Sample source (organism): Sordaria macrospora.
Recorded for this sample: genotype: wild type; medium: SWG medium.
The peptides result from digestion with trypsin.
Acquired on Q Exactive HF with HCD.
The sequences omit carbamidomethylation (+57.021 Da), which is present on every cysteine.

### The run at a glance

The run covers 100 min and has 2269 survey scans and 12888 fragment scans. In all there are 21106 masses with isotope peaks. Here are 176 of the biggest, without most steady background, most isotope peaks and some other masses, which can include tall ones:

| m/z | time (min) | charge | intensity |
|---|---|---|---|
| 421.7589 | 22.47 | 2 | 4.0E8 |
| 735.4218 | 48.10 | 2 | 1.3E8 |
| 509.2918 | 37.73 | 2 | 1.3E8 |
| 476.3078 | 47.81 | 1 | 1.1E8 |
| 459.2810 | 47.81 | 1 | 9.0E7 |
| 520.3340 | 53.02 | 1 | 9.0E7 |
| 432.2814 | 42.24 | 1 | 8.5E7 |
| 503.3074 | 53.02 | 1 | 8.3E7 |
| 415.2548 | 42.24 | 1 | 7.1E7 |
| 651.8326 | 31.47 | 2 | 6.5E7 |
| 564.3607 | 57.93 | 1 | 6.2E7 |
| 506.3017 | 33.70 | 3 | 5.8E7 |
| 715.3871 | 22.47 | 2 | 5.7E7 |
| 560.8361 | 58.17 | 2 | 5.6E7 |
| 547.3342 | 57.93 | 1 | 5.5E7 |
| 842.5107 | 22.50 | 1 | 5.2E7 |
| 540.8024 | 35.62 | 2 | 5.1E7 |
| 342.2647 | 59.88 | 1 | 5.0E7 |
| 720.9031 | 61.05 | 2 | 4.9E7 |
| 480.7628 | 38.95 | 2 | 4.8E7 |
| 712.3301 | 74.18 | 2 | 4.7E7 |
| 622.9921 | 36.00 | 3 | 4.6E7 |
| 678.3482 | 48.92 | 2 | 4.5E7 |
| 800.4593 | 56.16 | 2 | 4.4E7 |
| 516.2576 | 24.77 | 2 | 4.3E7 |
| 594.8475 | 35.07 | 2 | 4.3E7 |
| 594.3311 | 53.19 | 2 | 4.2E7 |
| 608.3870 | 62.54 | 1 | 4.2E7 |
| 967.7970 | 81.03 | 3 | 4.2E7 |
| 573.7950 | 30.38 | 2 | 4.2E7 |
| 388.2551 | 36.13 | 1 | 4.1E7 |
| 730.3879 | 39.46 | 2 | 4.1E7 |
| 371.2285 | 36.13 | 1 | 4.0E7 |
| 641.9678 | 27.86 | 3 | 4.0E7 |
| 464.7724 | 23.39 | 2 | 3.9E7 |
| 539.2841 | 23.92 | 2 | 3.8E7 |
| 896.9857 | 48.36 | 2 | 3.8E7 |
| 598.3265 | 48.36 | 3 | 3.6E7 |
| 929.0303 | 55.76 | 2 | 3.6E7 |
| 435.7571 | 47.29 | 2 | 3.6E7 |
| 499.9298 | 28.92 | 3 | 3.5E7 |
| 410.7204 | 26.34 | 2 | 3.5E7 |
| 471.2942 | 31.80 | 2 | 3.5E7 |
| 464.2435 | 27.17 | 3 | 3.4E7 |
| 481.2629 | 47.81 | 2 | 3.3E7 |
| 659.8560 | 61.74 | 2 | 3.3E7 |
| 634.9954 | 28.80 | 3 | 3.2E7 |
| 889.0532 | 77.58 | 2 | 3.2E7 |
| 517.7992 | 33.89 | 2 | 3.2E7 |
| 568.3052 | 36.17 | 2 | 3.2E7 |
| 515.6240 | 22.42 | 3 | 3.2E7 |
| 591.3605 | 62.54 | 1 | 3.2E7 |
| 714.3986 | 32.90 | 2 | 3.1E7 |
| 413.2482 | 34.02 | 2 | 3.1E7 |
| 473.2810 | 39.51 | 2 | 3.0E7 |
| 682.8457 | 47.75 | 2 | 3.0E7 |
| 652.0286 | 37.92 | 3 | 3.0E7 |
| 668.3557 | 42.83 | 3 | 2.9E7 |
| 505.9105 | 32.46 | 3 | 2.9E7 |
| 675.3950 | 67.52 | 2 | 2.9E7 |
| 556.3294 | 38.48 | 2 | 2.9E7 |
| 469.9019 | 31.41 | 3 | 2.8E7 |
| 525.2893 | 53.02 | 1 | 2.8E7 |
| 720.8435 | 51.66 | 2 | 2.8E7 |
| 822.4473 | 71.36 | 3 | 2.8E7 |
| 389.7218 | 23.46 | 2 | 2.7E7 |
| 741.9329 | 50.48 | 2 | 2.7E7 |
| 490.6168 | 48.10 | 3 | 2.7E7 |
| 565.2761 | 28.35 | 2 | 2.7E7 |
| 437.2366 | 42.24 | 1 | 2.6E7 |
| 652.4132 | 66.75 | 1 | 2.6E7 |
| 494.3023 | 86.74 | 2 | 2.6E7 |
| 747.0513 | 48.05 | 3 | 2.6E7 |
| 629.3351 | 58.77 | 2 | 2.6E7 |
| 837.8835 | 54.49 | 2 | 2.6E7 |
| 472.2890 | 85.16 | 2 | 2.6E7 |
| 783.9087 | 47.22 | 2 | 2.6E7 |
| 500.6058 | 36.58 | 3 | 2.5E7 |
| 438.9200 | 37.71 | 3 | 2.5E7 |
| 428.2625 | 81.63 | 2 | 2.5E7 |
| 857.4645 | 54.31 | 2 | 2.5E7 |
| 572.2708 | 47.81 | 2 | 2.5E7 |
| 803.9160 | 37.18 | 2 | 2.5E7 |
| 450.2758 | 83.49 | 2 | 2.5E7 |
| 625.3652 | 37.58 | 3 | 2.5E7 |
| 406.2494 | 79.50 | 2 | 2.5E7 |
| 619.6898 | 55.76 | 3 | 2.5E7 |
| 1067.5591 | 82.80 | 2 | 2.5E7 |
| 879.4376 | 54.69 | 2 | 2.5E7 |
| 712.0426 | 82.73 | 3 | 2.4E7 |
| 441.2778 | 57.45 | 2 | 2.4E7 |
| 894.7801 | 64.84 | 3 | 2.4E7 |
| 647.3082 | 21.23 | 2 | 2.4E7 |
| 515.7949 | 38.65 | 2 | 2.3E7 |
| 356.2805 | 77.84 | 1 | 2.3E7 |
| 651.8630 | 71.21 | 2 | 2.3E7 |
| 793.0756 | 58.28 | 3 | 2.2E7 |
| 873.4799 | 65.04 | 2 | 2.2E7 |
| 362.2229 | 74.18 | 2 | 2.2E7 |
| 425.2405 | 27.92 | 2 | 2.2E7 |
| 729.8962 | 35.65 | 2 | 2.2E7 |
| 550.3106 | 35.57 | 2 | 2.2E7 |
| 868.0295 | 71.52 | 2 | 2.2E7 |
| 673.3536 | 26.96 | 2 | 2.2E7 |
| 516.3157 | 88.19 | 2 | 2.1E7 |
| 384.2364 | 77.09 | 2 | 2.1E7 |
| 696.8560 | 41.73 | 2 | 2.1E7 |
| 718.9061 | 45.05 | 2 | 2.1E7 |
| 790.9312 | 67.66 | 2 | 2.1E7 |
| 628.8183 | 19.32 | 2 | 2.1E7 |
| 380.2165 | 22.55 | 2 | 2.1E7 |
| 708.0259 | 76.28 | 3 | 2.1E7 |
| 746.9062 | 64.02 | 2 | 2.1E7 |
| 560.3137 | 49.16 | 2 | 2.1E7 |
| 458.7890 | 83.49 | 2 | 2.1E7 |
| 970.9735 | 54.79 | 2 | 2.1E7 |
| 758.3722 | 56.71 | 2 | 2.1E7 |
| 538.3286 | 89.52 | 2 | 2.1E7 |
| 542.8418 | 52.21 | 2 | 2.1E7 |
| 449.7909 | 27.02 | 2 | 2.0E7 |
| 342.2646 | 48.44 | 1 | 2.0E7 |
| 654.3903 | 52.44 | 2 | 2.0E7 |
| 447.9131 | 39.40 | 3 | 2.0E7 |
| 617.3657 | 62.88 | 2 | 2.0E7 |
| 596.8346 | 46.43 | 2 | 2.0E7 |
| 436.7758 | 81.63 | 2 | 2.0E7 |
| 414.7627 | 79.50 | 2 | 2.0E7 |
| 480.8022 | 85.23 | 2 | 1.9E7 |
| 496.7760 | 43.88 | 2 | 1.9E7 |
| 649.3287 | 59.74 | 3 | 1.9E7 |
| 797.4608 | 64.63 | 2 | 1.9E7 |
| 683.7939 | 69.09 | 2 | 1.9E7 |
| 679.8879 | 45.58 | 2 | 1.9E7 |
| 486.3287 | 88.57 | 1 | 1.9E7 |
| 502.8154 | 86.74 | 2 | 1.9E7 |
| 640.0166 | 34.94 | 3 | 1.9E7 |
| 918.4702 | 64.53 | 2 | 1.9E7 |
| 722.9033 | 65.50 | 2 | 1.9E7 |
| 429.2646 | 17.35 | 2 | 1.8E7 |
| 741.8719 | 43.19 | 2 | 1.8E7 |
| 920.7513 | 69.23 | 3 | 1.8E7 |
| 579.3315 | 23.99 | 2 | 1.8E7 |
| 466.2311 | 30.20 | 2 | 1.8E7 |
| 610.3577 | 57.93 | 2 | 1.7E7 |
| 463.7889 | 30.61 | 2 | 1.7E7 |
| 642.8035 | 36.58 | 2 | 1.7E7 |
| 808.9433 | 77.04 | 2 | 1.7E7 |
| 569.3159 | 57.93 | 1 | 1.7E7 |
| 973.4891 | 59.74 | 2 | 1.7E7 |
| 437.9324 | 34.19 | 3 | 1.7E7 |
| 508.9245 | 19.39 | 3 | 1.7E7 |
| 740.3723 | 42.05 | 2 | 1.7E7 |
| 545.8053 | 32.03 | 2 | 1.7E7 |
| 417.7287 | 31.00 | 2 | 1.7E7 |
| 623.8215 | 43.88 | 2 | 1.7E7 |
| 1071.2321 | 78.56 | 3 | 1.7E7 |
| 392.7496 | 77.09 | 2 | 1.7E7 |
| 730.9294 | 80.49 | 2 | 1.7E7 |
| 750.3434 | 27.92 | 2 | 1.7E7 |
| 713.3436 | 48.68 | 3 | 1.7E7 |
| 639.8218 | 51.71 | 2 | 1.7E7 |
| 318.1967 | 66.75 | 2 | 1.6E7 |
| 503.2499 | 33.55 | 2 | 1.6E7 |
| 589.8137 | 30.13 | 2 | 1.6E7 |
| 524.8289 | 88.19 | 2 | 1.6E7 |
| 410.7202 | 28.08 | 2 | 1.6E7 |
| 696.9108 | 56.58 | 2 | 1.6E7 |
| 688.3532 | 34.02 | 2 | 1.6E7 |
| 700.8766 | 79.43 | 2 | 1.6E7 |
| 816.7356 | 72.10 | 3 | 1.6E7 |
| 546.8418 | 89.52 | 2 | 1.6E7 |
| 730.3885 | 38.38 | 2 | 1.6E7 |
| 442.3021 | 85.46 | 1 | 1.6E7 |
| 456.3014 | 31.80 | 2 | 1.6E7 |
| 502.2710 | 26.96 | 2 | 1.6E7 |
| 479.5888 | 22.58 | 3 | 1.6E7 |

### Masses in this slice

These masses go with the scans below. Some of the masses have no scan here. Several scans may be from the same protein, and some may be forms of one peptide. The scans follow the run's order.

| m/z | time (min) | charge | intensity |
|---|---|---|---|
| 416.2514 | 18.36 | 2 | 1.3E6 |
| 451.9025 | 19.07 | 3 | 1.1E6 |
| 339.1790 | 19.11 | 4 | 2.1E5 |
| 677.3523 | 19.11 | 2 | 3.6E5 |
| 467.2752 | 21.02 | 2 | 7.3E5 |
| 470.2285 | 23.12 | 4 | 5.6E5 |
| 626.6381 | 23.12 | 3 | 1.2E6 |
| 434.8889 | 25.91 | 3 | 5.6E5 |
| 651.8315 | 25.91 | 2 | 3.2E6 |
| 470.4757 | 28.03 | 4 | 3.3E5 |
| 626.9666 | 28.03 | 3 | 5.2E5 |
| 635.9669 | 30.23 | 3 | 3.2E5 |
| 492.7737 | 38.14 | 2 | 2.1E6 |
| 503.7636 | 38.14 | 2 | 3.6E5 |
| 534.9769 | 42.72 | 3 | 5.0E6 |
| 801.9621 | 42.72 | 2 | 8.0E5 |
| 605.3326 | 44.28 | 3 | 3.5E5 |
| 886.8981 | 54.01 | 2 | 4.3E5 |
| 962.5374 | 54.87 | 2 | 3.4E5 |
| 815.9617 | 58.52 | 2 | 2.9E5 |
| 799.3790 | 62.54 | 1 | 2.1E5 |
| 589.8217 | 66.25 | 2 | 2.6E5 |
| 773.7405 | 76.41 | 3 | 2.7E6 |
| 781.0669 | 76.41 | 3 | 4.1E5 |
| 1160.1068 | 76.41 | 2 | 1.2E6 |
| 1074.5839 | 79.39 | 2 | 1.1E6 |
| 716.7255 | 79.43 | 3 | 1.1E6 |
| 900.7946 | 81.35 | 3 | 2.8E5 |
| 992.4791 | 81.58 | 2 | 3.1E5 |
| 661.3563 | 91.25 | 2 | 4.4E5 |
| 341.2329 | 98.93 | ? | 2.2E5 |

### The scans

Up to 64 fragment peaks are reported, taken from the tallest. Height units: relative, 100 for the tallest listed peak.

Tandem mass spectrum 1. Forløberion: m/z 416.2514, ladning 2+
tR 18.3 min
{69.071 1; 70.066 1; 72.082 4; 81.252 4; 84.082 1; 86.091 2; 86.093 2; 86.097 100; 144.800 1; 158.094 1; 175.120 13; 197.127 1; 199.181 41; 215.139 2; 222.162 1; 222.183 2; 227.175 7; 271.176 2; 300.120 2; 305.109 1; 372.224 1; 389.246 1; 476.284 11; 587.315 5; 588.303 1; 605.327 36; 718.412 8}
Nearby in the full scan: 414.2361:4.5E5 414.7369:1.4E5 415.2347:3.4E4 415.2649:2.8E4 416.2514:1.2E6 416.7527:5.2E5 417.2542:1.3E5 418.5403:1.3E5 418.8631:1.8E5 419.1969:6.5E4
Proposed peptide: IIESTLR 99%
Peak assignments:
ion	m/z
y1 +R	175.12
y4 +STL	476.28
y5 +E	605.33
y6 +I	718.41
b2 +II	227.18
y1-NH3	158.09
y2-NH3	271.18
y3-NH3	372.22
y5-H2O	587.32
y5-NH3	588.30
a2	199.18
int TL-H2O	197.13
int TL	215.14
immonium L/I	86.10

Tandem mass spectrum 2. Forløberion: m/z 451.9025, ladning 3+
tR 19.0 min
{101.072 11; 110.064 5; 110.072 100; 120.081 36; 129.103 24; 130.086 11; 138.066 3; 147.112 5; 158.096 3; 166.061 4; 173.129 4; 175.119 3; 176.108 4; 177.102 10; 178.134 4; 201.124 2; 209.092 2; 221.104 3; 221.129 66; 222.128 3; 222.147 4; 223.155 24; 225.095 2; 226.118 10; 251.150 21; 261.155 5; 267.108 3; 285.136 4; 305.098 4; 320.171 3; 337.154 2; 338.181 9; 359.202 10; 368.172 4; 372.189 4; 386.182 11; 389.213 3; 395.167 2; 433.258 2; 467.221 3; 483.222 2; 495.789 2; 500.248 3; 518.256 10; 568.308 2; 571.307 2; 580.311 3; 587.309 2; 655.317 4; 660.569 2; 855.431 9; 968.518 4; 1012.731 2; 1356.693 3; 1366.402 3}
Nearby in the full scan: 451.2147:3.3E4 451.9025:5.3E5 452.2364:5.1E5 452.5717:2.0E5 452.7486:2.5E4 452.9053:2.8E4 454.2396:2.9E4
Proposed peptide: TFHLSLHEQNK 99%
Peak assignments:
ion	m/z
y1 +K	147.11
y2 +N	261.16
y3 +Q	389.21
y4 +E	518.26
y5 +H	655.32
y7 +SL	855.43
y8 +L	968.52
b3 +TFH	386.18
y1-H2O	129.10
y1-NH3	130.09
y3-NH3	372.19
y4-H2O	500.25
b3-H2O	368.17
a2	221.13
int LS-CO	173.13
int LS	201.12
int HL-CO	223.16
int HL	251.15
int HE	267.11
int FH	285.14
int HLS-H2O	320.17
int HLS	338.18
int HEQ	395.17
int SLHE	467.22
immonium Q	101.07
immonium H	110.07
immonium F	120.08

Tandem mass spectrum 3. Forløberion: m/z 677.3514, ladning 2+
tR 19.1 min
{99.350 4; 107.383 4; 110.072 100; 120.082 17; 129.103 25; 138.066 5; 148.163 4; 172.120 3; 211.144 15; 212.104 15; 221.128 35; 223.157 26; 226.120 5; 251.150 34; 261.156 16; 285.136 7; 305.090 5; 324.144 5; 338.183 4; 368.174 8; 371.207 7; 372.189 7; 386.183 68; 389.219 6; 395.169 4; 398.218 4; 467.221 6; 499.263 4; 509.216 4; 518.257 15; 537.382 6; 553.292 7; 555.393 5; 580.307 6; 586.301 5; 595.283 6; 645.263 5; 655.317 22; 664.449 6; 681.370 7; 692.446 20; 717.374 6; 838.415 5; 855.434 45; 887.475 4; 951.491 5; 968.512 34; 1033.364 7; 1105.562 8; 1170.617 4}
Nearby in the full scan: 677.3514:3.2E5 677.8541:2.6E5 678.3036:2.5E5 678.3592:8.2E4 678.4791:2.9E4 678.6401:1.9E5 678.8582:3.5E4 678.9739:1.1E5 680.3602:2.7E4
Same neutral mass as scan 2, at another charge and at about the same time. The peaks in common include scan 2's b3, y2, y3, y4, y5, y7 and y8.
Proposed peptide: TFHLSLHEQNK 99%
Peak assignments:
ion	m/z
y2 +NK	261.16
y3 +Q	389.22
y4 +E	518.26
y5 +H	655.32
y7 +SL	855.43
y8 +L	968.51
y9++ +H	553.29
b3 +TFH	386.18
b4 +L	499.26
b5 +S	586.30
y1-H2O	129.10
y3-NH3	372.19
y8-NH3	951.49
b3-H2O	368.17
b6-H2O	681.37
a2	221.13
int HL-CO	223.16
int HL	251.15
int FH	285.14
int HLS	338.18
int HEQ	395.17
int FHL	398.22
immonium H	110.07
immonium F	120.08

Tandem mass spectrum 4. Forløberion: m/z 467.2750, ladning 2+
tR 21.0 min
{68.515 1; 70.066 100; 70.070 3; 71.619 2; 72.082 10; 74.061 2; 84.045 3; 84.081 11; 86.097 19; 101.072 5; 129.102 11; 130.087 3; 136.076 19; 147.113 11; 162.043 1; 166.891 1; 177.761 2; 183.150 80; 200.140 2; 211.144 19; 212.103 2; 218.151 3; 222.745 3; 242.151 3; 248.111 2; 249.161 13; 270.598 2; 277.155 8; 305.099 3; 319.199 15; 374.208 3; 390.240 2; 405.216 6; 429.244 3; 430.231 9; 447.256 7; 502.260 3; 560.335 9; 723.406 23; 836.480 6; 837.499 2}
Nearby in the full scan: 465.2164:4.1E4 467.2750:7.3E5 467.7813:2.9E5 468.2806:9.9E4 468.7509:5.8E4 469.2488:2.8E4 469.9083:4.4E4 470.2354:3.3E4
Proposed peptide: PIYLQTAK 99%
Peak assignments:
ion	m/z
y1 +K	147.11
y2 +A	218.15
y3 +T	319.20
y4 +Q	447.26
y6 +YL	723.41
b2 +PI	211.14
b3 +Y	374.21
y1-H2O	129.10
y1-NH3	130.09
y2-H2O	200.14
y4-H2O	429.24
y4-NH3	430.23
a2	183.15
int LQ	242.15
int IY-CO	249.16
int IY	277.16
int IYL	390.24
int YLQ	405.22
immonium P	70.07
immonium T	74.06
immonium Q-NH3	84.05
immonium K-NH3	84.08
immonium L/I	86.10
immonium Q	101.07
immonium Y	136.08

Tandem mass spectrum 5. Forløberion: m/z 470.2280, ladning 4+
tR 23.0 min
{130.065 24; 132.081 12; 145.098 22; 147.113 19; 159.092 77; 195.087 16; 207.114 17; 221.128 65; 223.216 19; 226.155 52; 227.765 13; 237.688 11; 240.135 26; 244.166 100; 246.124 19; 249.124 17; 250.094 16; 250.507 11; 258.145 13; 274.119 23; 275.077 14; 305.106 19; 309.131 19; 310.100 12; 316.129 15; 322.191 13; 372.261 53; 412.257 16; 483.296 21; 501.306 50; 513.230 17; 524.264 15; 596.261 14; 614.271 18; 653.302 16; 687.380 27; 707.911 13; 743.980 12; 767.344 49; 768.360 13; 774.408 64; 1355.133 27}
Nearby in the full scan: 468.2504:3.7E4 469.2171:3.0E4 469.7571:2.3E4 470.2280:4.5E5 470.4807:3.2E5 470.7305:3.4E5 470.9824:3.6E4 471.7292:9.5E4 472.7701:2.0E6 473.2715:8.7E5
Proposed peptide: NGHFGTNQTFSWEKPK 99%
Peak assignments:
ion	m/z
y1 +K	147.11
y2 +P	244.17
y3 +K	372.26
y4 +E	501.31
y5 +W	687.38
y6 +S	774.41
b3 +NGH	309.13
b5 +FG	513.23
b6 +T	614.27
b11++	596.26
y2-H2O	226.16
y4-H2O	483.30
int GH	195.09
int TF-CO	221.13
int EK-H2O	240.14
int SW-CO	246.12
int TF	249.12
int EK	258.15
int SW	274.12
int WE	316.13
immonium W	159.09

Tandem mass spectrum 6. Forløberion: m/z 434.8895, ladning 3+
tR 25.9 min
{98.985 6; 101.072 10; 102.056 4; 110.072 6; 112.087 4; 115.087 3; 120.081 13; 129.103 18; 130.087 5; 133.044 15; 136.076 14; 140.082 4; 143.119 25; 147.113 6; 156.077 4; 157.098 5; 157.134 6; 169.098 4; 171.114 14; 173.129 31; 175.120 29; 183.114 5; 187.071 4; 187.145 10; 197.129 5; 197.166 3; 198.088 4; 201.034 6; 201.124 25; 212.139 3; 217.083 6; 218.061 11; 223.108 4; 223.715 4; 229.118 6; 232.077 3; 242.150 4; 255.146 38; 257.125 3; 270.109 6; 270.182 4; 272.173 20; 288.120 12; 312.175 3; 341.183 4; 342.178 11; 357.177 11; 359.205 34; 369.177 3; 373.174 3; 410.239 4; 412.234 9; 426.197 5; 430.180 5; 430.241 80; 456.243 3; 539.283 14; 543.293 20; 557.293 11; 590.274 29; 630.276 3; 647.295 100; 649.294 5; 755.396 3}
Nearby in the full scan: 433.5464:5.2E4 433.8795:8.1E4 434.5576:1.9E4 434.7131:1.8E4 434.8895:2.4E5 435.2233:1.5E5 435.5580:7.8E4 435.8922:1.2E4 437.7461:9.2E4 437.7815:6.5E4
Proposed peptide: VGIADTVGCASPR 99%
Peak assignments:
ion	m/z
y1 +R	175.12
y2 +P	272.17
y3 +S	359.21
y4 +A	430.24
y5 +C	590.27
y6 +G	647.30
b2 +VG	157.10
b3 +I	270.18
b5 +AD	456.24
b6 +T	557.29
y2-NH3	255.15
y3-NH3	342.18
y4-H2O	412.23
y6-NH3	630.28
b6-H2O	539.28
a2	129.10
int GI-CO	143.12
int GI	171.11
int TV-CO	173.13
int TV-H2O	183.11
int AD	187.07
int TV	201.12
int DT	217.08
int GC	218.06
int CA	232.08
int GIA	242.15
int ADT-H2O	270.11
int ADT	288.12
int GIAD	357.18
int DTVG	373.17
immonium R-NH3	112.09
immonium C(cam)	133.04

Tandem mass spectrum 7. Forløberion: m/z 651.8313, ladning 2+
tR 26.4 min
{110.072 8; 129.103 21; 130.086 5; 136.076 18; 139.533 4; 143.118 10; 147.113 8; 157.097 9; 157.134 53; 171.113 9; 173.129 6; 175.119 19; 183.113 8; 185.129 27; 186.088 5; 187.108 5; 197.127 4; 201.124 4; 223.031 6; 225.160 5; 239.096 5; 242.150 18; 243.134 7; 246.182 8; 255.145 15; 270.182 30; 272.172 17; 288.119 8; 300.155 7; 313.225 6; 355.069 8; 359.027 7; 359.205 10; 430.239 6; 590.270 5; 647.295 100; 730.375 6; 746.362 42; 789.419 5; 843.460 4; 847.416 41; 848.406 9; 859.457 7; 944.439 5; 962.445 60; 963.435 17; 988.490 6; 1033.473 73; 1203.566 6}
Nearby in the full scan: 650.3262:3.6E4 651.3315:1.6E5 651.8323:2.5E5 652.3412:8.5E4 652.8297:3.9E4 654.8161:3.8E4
Same neutral mass as scan 6, at another charge and at about the same time. The peaks in common include scan 6's b2, b3, y1, y2, y3, y4, y5 and y6.
Proposed peptide: VGIADTVGCASPR 99%
Peak assignments:
ion	m/z
y1 +R	175.12
y2 +P	272.17
y3 +S	359.21
y4 +A	430.24
y5 +C	590.27
y6 +G	647.30
y7 +V	746.36
y8 +T	847.42
y9 +D	962.45
y10 +A	1033.47
b2 +VG	157.10
b3 +I	270.18
y2-NH3	255.15
a2	129.10
int GI-CO	143.12
int IA-CO	157.13
int GI	171.11
int TV-CO	173.13
int TV-H2O	183.11
int IA	185.13
int TV	201.12
int GIA	242.15
int ADT	288.12
int IAD	300.16

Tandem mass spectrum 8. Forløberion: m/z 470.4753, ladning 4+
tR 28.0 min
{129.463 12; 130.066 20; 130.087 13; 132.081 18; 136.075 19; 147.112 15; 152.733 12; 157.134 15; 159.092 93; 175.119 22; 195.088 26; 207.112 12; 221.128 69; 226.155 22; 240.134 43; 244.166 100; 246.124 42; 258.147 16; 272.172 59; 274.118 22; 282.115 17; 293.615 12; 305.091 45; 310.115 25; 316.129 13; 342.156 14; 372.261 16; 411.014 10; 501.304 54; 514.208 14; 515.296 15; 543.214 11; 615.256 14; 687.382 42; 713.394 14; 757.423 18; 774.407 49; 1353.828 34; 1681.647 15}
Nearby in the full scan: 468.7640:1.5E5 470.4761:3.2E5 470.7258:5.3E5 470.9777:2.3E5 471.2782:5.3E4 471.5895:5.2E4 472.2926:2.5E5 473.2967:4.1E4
Against scan 5, the neutral mass is about 0.99 Da heavier. The peaks in common include scan 5's y1, y2, y3, y4, y5 and y6. Moved by the same mass: that scan's b3 to 310.12, b5 to 514.21, b6 to 615.26.
Proposed peptide: N[+0.9840]GHFGTNQTFSWEKPK 95%
Peak assignments:
ion	m/z
y1 +K	147.11
y2 +P	244.17
y3 +K	372.26
y4 +E	501.30
y5 +W	687.38
y6 +S	774.41
b3 +N[+0.9840]GH	310.12
b5 +FG	514.21
b6 +T	615.26
y1-NH3	130.09
y2-H2O	226.16
int GH	195.09
int EK-H2O	240.13
int SW-CO	246.12
int EK	258.15
int SW	274.12
int WE	316.13
int GHF	342.16
immonium W	159.09

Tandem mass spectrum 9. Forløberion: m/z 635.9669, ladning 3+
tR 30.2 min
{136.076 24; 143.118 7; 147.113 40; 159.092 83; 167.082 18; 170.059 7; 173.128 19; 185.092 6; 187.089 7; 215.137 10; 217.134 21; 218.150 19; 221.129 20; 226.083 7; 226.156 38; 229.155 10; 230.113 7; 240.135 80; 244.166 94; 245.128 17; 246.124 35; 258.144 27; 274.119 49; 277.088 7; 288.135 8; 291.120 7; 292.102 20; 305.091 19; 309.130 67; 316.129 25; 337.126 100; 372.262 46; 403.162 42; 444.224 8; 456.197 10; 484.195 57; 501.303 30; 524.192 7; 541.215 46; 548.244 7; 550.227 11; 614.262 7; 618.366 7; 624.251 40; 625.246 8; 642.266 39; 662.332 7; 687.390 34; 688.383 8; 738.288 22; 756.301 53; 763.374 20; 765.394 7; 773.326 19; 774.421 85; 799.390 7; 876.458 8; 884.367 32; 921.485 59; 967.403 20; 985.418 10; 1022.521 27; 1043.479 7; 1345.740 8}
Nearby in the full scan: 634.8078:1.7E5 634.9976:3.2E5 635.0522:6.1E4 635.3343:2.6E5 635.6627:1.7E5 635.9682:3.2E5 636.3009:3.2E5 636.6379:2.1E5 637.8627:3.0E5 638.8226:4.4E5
Relative to scan 5, the neutral mass is about 28.00 Da heavier. Recurring here: that scan's y1, y2, y3, y4, y5 and y6. Moved by the same mass: scan 5's b3 to 337.13, b5 to 541.22, b6 to 642.27.
Proposed peptide: [+27.9949]-NGHFGTNQTFSWEKPK 80%
Peak assignments:
ion	m/z
y1 +K	147.11
y2 +P	244.17
y3 +K	372.26
y4 +E	501.30
y5 +W	687.39
y6 +S	774.42
y7 +F	921.49
b3 +[+27.9949]-NGH	337.13
b4 +F	484.20
b5 +G	541.22
b6 +T	642.27
b7 +N	756.30
b8 +Q	884.37
b9 +T	985.42
y2-H2O	226.16
b5-NH3	524.19
b6-H2O	624.25
b9-H2O	967.40
a3	309.13
a4	456.20
int QT	230.11
int EK-H2O	240.14
int SW-CO	246.12
int EK	258.14
int SW	274.12
int WE-CO	288.14
int WE	316.13
int SWE	403.16
int WEK	444.22
int FSWE	550.23
immonium W	159.09

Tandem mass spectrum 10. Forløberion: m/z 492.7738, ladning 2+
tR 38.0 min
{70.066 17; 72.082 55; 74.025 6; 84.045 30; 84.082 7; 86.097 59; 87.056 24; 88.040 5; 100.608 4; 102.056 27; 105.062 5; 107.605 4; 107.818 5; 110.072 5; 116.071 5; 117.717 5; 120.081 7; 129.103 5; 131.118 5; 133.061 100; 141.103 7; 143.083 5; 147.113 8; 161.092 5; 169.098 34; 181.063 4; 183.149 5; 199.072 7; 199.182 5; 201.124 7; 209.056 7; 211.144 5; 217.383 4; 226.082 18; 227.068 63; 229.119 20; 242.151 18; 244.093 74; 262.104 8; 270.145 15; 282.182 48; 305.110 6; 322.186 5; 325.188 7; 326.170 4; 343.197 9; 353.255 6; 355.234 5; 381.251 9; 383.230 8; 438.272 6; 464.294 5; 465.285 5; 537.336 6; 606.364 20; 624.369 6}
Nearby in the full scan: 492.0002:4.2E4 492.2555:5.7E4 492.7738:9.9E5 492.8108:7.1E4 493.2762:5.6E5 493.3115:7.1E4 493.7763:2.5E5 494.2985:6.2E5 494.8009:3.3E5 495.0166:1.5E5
Proposed peptide: LQTPALVEN 65%
Peak assignments:
ion	m/z
y1 +N	133.06
y2 +E	262.10
b2 +LQ	242.15
b3 +T	343.20
b6 +PAL	624.37
y2-H2O	244.09
b3-H2O	325.19
b3-NH3	326.17
b6-H2O	606.36
int PA-CO	141.10
int PA	169.10
int VE-CO	201.12
int VE	229.12
int TPA	270.15
int PAL	282.18
int PALV	381.25
int TPAL	383.23
immonium P	70.07
immonium V	72.08
immonium E-H2O	84.05
immonium L/I	86.10
immonium N	87.06
immonium E	102.06

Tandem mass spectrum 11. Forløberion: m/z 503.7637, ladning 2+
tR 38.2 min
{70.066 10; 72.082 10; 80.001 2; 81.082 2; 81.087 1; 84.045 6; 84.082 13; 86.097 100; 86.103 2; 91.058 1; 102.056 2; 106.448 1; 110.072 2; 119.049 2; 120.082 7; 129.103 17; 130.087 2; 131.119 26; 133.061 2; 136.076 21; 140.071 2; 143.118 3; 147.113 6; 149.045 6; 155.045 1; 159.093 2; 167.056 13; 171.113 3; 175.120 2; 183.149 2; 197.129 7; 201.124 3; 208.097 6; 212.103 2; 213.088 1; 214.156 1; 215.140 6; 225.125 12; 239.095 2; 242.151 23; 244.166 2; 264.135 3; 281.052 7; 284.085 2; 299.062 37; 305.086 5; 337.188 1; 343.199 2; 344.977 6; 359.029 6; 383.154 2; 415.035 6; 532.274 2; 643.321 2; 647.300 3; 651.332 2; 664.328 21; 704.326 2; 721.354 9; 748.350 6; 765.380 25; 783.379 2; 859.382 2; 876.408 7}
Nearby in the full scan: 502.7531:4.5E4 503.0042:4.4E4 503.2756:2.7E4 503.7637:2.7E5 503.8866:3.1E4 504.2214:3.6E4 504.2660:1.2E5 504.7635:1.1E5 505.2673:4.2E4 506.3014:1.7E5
Proposed peptide: LQTPALVEN with a sodium ion in place of a proton (+21.982 Da) (unlocalised) 90%
Peak assignments:
ion	m/z
y1 +N	133.06
y2 +E[+21.9819]	284.09
y3 +V	383.15
y6 +PAL	664.33
y7 +T	765.38
b2 +LQ	242.15
b3 +T	343.20
y6-NH3	647.30
y7-NH3	748.35
y8-NH3	876.41
b2-NH3	225.13
a2	214.16
int PALVE[+21.9819]	532.27
immonium P	70.07
immonium V	72.08
immonium Q-NH3	84.05
immonium L/I	86.10

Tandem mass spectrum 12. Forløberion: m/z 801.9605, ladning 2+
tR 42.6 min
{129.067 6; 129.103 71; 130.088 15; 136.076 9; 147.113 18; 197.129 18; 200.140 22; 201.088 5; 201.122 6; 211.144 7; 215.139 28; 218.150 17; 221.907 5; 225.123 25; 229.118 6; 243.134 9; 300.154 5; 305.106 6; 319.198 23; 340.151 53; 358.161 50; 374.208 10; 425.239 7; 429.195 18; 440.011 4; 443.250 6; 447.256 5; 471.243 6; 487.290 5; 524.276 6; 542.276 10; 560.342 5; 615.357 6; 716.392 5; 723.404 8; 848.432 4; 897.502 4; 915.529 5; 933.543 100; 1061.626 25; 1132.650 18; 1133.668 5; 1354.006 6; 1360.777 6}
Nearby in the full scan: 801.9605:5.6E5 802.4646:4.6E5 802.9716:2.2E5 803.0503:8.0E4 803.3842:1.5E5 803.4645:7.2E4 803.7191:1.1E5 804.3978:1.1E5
Compared with scan 4, this peptide measures about 669.37 Da heavier. Recurring here: scan 4's y1, y2, y3, y4 and y6.
Proposed peptide: ELDLAKPIYLQTAK 99%
Peak assignments:
ion	m/z
y1 +K	147.11
y2 +A	218.15
y3 +T	319.20
y4 +Q	447.26
y5 +L	560.34
y6 +Y	723.40
y8 +PI	933.54
y9 +K	1061.63
y12 +DLA	1360.78
b2 +EL	243.13
b3 +D	358.16
b4 +L	471.24
b5 +A	542.28
y1-H2O	129.10
y1-NH3	130.09
y2-H2O	200.14
y2-NH3	201.12
y8-H2O	915.53
b2-H2O	225.12
b3-H2O	340.15
b5-H2O	524.28
a2	215.14
a4	443.25
int PI	211.14
int LD	229.12
int DLA	300.15
int PIY	374.21
int PIYL	487.29
immonium Y	136.08

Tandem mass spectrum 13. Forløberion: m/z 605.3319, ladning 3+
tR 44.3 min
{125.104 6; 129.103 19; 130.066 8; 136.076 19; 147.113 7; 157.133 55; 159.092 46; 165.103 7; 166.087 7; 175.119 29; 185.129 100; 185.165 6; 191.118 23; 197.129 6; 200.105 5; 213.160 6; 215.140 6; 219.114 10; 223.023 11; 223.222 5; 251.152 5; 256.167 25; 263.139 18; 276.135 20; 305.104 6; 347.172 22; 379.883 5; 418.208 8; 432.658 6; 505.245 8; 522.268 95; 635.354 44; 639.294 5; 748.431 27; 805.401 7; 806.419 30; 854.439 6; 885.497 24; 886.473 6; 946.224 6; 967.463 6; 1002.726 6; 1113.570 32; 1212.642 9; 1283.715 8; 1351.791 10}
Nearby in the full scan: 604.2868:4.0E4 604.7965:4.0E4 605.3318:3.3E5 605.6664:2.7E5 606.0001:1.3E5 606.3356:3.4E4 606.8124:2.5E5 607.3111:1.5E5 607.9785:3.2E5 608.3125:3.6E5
Proposed peptide: LAAFQAVNNHLLPSYR 99%
Peak assignments:
ion	m/z
y1 +R	175.12
y4 +PSY	522.27
y5 +L	635.35
y6 +L	748.43
y7 +H	885.50
y10 +VNN	1212.64
b2 +LA	185.13
b3 +A	256.17
y4-NH3	505.25
y14-H2O++	806.42
a2	157.13
int AF-CO	191.12
int QA	200.11
int AF	219.11
int HL	251.15
int FQ	276.14
int AFQ	347.17
int AAFQ	418.21
immonium Y	136.08

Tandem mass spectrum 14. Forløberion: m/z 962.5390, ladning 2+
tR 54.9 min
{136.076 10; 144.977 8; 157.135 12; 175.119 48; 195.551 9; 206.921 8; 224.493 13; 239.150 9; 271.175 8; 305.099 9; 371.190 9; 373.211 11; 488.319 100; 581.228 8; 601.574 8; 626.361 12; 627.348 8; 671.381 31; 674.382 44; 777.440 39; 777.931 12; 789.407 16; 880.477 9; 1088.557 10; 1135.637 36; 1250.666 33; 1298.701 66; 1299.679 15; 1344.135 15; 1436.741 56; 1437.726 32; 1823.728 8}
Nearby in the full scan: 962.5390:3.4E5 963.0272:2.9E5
Proposed peptide: ALADVRPIAIDDADSIIR 90%
Peak assignments:
ion	m/z
y1 +R	175.12
y4 +SII	488.32
y6 +AD	674.38
y7 +D	789.41
y10 +AID	1088.56
y12 +PI	1298.70
y14++ +VR	777.44
b4	371.19
b6 +VR	626.36
b11	1135.64
b12 +D	1250.67
b14 +AD	1436.74
y2-NH3	271.18
a2	157.14

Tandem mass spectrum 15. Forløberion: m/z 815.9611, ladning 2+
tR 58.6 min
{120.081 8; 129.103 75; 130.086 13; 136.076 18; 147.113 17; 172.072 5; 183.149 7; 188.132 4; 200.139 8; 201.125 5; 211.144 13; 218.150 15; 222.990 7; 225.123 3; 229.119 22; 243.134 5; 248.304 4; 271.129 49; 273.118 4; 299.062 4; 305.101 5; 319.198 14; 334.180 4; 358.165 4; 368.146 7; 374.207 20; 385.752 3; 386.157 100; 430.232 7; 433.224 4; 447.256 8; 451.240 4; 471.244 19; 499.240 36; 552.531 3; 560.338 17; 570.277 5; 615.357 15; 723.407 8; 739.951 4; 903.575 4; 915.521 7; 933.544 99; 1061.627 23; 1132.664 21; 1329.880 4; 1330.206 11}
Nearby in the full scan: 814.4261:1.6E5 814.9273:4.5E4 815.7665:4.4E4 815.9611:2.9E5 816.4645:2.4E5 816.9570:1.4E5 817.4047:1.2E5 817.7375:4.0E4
Compared with scan 12, the neutral mass is about 28.00 Da heavier. Shared peaks include scan 12's y1, y2, y3, y4, y5, y6, y8 and y9. Moved by the same mass: that scan's b2 to 271.13, b3 to 386.16, b4 to 499.24, b5 to 570.28.
Proposed peptide: [+27.9949]-ELDLAKPIYLQTAK 90%
Peak assignments:
ion	m/z
y1 +K	147.11
y2 +A	218.15
y3 +T	319.20
y4 +Q	447.26
y5 +L	560.34
y6 +Y	723.41
y8 +PI	933.54
y9 +K	1061.63
y10 +A	1132.66
b2 +[+27.9949]-EL	271.13
b3 +D	386.16
b4 +L	499.24
b5 +A	570.28
y1-H2O	129.10
y1-NH3	130.09
y2-H2O	200.14
y2-NH3	201.13
y4-NH3	430.23
b3-H2O	368.15
a2	243.13
a3	358.17
a4	471.24
int PI-CO	183.15
int PI	211.14
int LD	229.12
int PIY	374.21
immonium Y	136.08

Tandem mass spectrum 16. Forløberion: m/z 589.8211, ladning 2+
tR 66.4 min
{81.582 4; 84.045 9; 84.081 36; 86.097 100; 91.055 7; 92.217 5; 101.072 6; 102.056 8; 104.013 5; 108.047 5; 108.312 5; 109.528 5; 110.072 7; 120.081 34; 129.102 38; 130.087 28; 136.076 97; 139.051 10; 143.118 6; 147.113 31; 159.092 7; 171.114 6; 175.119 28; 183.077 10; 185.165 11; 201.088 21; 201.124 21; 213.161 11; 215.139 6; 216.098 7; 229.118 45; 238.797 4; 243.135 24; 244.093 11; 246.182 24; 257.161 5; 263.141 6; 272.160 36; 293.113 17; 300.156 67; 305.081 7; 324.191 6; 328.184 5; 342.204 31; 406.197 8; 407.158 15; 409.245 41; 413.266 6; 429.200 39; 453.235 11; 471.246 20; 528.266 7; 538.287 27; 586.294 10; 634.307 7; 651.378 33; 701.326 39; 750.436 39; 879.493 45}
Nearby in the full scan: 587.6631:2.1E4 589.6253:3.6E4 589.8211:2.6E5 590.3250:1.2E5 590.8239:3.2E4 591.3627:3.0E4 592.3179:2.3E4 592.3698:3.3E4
Proposed peptide: [+27.9949]-TAVEVIEYVK 90%
Peak assignments:
ion	m/z
y1 +K	147.11
y2 +V	246.18
y3 +Y	409.25
y4 +E	538.29
y5 +I	651.38
y6 +V	750.44
y7 +E	879.49
b2 +[+27.9949]-TA	201.09
b3 +V	300.16
b4 +E	429.20
b5 +V	528.27
y1-H2O	129.10
y1-NH3	130.09
b2-H2O	183.08
a1	102.06
a3	272.16
int AV-CO	143.12
int AV	171.11
int VI-CO	185.17
int VE-CO	201.12
int VI	213.16
int IE-CO	215.14
int VE	229.12
int IE	243.14
int YV	263.14
int EY	293.11
int EVI-H2O	324.19
int EVI	342.20
int IEY	406.20
int EVIE	471.25
immonium E-H2O	84.05
immonium K-NH3	84.08
immonium L/I	86.10
immonium Y	136.08

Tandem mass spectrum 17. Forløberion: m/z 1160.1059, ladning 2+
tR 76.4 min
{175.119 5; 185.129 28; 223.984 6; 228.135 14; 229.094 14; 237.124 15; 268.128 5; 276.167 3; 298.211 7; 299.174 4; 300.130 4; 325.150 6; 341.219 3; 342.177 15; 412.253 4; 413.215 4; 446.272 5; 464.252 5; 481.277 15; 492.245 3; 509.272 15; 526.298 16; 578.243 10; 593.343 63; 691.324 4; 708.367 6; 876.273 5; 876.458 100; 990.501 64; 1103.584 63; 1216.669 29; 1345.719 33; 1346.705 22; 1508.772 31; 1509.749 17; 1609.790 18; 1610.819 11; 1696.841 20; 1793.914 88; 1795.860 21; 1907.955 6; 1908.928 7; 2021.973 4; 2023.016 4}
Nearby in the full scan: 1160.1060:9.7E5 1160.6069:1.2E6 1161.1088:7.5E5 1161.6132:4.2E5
Proposed peptide: AILNNPSTYEILNPADFGLTR 99%
Peak assignments:
ion	m/z
y1 +R	175.12
y2 +T	276.17
y4 +GL	446.27
y5 +F	593.34
y6 +D	708.37
y8 +PA	876.46
y9 +N	990.50
y10 +L	1103.58
y11 +I	1216.67
y12 +E	1345.72
y13 +Y	1508.77
y15 +ST	1696.84
y16 +P	1793.91
y17 +N	1907.96
y18 +N	2021.97
b2 +AI	185.13
b3 +L	298.21
b4 +N	412.25
b5 +N	526.30
b5-NH3	509.27
int LN	228.14
int NN	229.09
int ILN	341.22
int LNN	342.18
int PSTYE	578.24

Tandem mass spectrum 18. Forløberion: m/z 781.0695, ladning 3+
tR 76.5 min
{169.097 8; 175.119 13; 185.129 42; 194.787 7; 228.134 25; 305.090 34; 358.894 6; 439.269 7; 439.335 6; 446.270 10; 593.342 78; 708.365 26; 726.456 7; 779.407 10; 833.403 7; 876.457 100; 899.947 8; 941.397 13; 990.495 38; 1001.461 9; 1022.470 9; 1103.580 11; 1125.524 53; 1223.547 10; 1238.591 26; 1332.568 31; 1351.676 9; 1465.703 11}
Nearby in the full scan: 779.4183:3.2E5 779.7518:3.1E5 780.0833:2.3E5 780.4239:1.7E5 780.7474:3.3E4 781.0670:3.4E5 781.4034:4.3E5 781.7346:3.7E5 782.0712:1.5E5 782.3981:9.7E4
Relative to scan 17, this peptide measures about 21.99 Da heavier. Recurring here: that scan's b2, y1, y4, y5, y6, y8, y9 and y10.
Proposed peptide: AILNNPSTYEILNPADFGLTR plus a sodium ion in place of a proton (+21.982 Da), site not determined 90%
Peak assignments:
ion	m/z
y1 +R	175.12
y4 +GLT	446.27
y5 +F	593.34
y6 +D	708.37
y7 +A	779.41
y8 +P	876.46
y9 +N	990.50
y10 +L	1103.58
b2 +AI	185.13
b10	1125.52
b11 +I	1238.59
b12 +L	1351.68
b13 +N	1465.70
y16-NH3++	899.95
int PA	169.10
int LN	228.13

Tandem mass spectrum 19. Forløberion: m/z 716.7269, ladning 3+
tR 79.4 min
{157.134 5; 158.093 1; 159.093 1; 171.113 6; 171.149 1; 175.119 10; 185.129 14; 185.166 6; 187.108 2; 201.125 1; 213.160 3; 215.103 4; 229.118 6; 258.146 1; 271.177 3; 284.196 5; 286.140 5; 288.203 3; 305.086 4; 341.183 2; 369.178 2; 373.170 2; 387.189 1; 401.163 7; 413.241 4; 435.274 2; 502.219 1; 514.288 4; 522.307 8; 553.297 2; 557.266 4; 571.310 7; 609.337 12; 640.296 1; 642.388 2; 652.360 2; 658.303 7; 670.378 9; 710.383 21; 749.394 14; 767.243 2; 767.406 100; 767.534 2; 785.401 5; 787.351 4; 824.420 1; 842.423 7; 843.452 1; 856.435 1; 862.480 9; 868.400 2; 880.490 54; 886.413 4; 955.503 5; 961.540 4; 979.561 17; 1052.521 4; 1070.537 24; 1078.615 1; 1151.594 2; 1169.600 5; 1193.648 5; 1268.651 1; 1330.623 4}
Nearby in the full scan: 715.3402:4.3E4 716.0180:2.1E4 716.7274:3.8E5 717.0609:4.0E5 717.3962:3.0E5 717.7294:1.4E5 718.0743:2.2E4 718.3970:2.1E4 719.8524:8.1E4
Proposed peptide: LAVETGVDGLDVVIGTSSFLR 99%
Peak assignments:
ion	m/z
y1 +R	175.12
y2 +L	288.20
y3 +F	435.27
y4 +S	522.31
y5 +S	609.34
y6 +T	710.38
y7 +G	767.41
y8 +I	880.49
y9 +V	979.56
y10 +V	1078.62
y11 +D	1193.65
b2 +LA	185.13
b3 +V	284.20
b4 +E	413.24
b5 +T	514.29
b6 +G	571.31
b7 +V	670.38
b8 +D	785.40
b9 +G	842.42
b10 +L	955.50
b11 +D	1070.54
b12 +V	1169.60
y1-NH3	158.09
y2-NH3	271.18
y7-H2O	749.39
y8-H2O	862.48
y9-H2O	961.54
b6-H2O	553.30
b7-H2O	652.36
b9-H2O	824.42
b11-H2O	1052.52
b12-H2O	1151.59
a2	157.13
a7	642.39
int AV	171.11
int VI-CO	185.17
int VD-CO	187.11
int VE-CO	201.13
int VI	213.16
int VD	215.10
int VE	229.12
int TGV	258.15
int DGL	286.14
int TGVD	373.17
int VETG	387.19

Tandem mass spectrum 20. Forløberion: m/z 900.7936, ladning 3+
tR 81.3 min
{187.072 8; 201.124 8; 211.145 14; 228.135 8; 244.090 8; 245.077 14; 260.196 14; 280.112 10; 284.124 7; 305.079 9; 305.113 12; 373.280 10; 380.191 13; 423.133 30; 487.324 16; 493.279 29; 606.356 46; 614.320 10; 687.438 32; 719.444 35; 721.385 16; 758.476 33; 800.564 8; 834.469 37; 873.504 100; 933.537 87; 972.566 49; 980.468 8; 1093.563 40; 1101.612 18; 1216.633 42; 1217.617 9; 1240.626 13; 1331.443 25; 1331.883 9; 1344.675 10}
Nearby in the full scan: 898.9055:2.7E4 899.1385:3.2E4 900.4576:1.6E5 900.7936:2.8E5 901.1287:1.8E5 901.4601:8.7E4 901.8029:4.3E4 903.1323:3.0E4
Proposed peptide: LPPGQLLDVCFDGADEVDASLNLIK isolated at M+1 98%
Peak assignments:
ion	m/z
y2 +IK	260.20
y3 +L	373.28
y4 +N	487.32
y6 +SL	687.44
y7 +A	758.48
y8 +D	873.50
y9 +V	972.57
y10 +E	1101.61
y11 +D	1216.63
y13 +GA	1344.68
b2 +LP	211.15
b5 +PGQ	493.28
b6 +L	606.36
b7 +L	719.44
b8 +D	834.47
b9 +V	933.54
b10 +C	1093.56
b11 +F	1240.63
int AD	187.07
int SL	201.12
int LN	228.14
int DGA	244.09
int DE	245.08
int PPGQ	380.19
int CFD	423.13

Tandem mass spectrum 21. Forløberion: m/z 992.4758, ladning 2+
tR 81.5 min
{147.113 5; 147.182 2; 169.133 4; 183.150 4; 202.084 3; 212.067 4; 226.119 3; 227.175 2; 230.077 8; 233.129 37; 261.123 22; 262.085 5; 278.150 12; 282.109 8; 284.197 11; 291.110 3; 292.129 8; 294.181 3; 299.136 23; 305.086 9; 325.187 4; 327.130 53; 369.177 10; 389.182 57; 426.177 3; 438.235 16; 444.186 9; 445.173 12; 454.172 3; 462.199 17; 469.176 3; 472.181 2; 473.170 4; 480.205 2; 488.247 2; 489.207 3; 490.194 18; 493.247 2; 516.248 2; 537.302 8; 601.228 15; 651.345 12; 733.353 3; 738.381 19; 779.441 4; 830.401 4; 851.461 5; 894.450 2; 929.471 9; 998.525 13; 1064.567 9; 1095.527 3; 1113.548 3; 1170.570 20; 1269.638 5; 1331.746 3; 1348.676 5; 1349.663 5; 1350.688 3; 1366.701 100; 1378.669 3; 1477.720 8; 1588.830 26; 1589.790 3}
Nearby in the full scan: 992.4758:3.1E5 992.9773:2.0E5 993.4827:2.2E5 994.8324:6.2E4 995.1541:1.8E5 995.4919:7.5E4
Proposed peptide: [+27.9949]-SNPYQPVGDFLSNVGSFK 85%
Peak assignments:
ion	m/z
y1 +K	147.11
y2 +F	294.18
y4 +GS	438.24
y5 +V	537.30
y6 +N	651.35
y7 +S	738.38
y8 +L	851.46
y9 +F	998.53
y10 +D	1113.55
y11 +G	1170.57
y12 +V	1269.64
y13 +P	1366.70
b2 +[+27.9949]-SN	230.08
b3 +P	327.13
b4 +Y	490.19
y13-H2O	1348.68
y13-NH3	1349.66
y14-NH3	1477.72
b2-H2O	212.07
b4-H2O	472.18
b4-NH3	473.17
b5-NH3	601.23
a2	202.08
a3	299.14
a4	462.20
int QP	226.12
int PY-CO	233.13
int PY	261.12
int YQ	292.13
int QPV	325.19
int PVGD	369.18
int PYQ	389.18
int YQPV	488.25
int PVGDF	516.25

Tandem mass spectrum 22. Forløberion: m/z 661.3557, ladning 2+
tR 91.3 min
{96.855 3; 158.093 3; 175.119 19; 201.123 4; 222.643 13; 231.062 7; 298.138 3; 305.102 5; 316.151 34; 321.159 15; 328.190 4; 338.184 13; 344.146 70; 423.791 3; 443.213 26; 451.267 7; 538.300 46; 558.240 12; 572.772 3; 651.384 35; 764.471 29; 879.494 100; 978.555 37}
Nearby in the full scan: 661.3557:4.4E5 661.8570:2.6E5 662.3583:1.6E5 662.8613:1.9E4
Proposed peptide: [+27.9949]-SDLVDLLSLYR 90%
Peak assignments:
ion	m/z
y1 +R	175.12
y2 +Y	338.18
y3 +L	451.27
y4 +S	538.30
y5 +L	651.38
y6 +L	764.47
y7 +D	879.49
y8 +V	978.56
b2 +[+27.9949]-SD	231.06
b3 +L	344.15
b4 +V	443.21
b5 +D	558.24
y1-NH3	158.09
y2-NH3	321.16
a3	316.15
int LS	201.12
int DLV	328.19

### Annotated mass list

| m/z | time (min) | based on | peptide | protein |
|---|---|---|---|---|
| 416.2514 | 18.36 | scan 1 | IIESTLR | homocitrate synthase (A0A8S8ZY16) |
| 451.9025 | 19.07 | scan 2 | TFHLSLHEQNK | homocitrate synthase (A0A8S8ZY16) |
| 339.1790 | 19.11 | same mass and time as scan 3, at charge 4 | TFHLSLHEQNK | homocitrate synthase (A0A8S8ZY16) |
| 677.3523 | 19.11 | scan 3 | TFHLSLHEQNK | homocitrate synthase (A0A8S8ZY16) |
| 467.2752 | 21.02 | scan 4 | PIYLQTAK | S-adenosylmethionine synthase (A0A8S8ZY57) |
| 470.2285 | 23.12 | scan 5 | NGHFGTNQTFSWEKPK | S-adenosylmethionine synthase (A0A8S8ZY57) |
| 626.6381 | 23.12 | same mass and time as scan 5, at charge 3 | NGHFGTNQTFSWEKPK | S-adenosylmethionine synthase (A0A8S8ZY57) |
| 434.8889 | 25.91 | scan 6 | VGIADTVGCASPR | homocitrate synthase (A0A8S8ZY16) |
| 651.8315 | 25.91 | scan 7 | VGIADTVGCASPR | homocitrate synthase (A0A8S8ZY16) |
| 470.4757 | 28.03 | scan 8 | N[+0.9840]GHFGTNQTFSWEKPK | S-adenosylmethionine synthase (A0A8S8ZY57) |
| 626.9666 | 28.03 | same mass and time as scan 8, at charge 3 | N[+0.9840]GHFGTNQTFSWEKPK | S-adenosylmethionine synthase (A0A8S8ZY57) |
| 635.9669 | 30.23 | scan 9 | [+27.9949]-NGHFGTNQTFSWEKPK (uncertain) | S-adenosylmethionine synthase (A0A8S8ZY57), if the peptide is right |
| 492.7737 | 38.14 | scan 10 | LQTPALVEN (uncertain) | homocitrate synthase (A0A8S8ZY16), if the peptide is right |
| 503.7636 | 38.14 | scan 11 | LQTPALVEN with a sodium ion in place of a proton (+21.982 Da) (unlocalised) | homocitrate synthase (A0A8S8ZY16) |
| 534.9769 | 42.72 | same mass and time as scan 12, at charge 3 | ELDLAKPIYLQTAK | S-adenosylmethionine synthase (A0A8S8ZY57) |
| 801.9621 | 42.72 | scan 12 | ELDLAKPIYLQTAK | S-adenosylmethionine synthase (A0A8S8ZY57) |
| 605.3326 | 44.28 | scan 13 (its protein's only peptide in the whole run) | LAAFQAVNNHLLPSYR | Ribose-5-phosphate isomerase (A0A8S8ZPQ9) (rests on one peptide) |
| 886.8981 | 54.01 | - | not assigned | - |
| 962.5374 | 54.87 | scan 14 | ALADVRPIAIDDADSIIR | homocitrate synthase (A0A8S8ZY16) |
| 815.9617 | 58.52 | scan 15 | [+27.9949]-ELDLAKPIYLQTAK | S-adenosylmethionine synthase (A0A8S8ZY57) |
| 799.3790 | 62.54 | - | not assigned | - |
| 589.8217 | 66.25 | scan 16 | [+27.9949]-TAVEVIEYVK | homocitrate synthase (A0A8S8ZY16) |
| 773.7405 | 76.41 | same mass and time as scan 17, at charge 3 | AILNNPSTYEILNPADFGLTR | homocitrate synthase (A0A8S8ZY16) |
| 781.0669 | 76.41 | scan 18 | AILNNPSTYEILNPADFGLTR + a sodium ion in place of a proton (+21.982 Da) (site open) | homocitrate synthase (A0A8S8ZY16) |
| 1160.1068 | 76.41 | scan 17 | AILNNPSTYEILNPADFGLTR | homocitrate synthase (A0A8S8ZY16) |
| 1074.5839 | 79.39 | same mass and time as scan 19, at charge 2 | LAVETGVDGLDVVIGTSSFLR | homocitrate synthase (A0A8S8ZY16) |
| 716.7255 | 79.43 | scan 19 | LAVETGVDGLDVVIGTSSFLR | homocitrate synthase (A0A8S8ZY16) |
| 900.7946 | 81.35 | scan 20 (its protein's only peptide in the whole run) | LPPGQLLDVCFDGADEVDASLNLIK isolated at M+1 | Ribose-5-phosphate isomerase (A0A8S8ZPQ9) (rests on one peptide) |
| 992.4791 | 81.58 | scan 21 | [+27.9949]-SNPYQPVGDFLSNVGSFK | homocitrate synthase (A0A8S8ZY16) |
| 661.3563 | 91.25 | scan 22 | [+27.9949]-SDLVDLLSLYR | homocitrate synthase (A0A8S8ZY16) |
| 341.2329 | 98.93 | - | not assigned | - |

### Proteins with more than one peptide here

- Scans 1, 2, 3, 6, 7, 11, 14, 16, 17, 18, 19, 21 and 22: 10 peptides of homocitrate synthase (SMACR_00737, A0A8S8ZY16). These scans cover residues 24-48, 118-138, 152-161, 177-187, 197-209, 329-349 and 388-425 of its 425 residues. Scan 10 may belong here too.
- Scans 4, 5, 8, 12 and 15: 3 peptides of S-adenosylmethionine synthase (SMACR_04316, A0A8S8ZY57). These scans cover residues 362-391 of its 395 residues. Scan 9 may belong here too.
- Scans 13 and 20: 2 peptides of Ribose-5-phosphate isomerase (SMACR_12866, A0A8S8ZPQ9). These scans cover residues 125-140 and 194-218 of its 391 residues.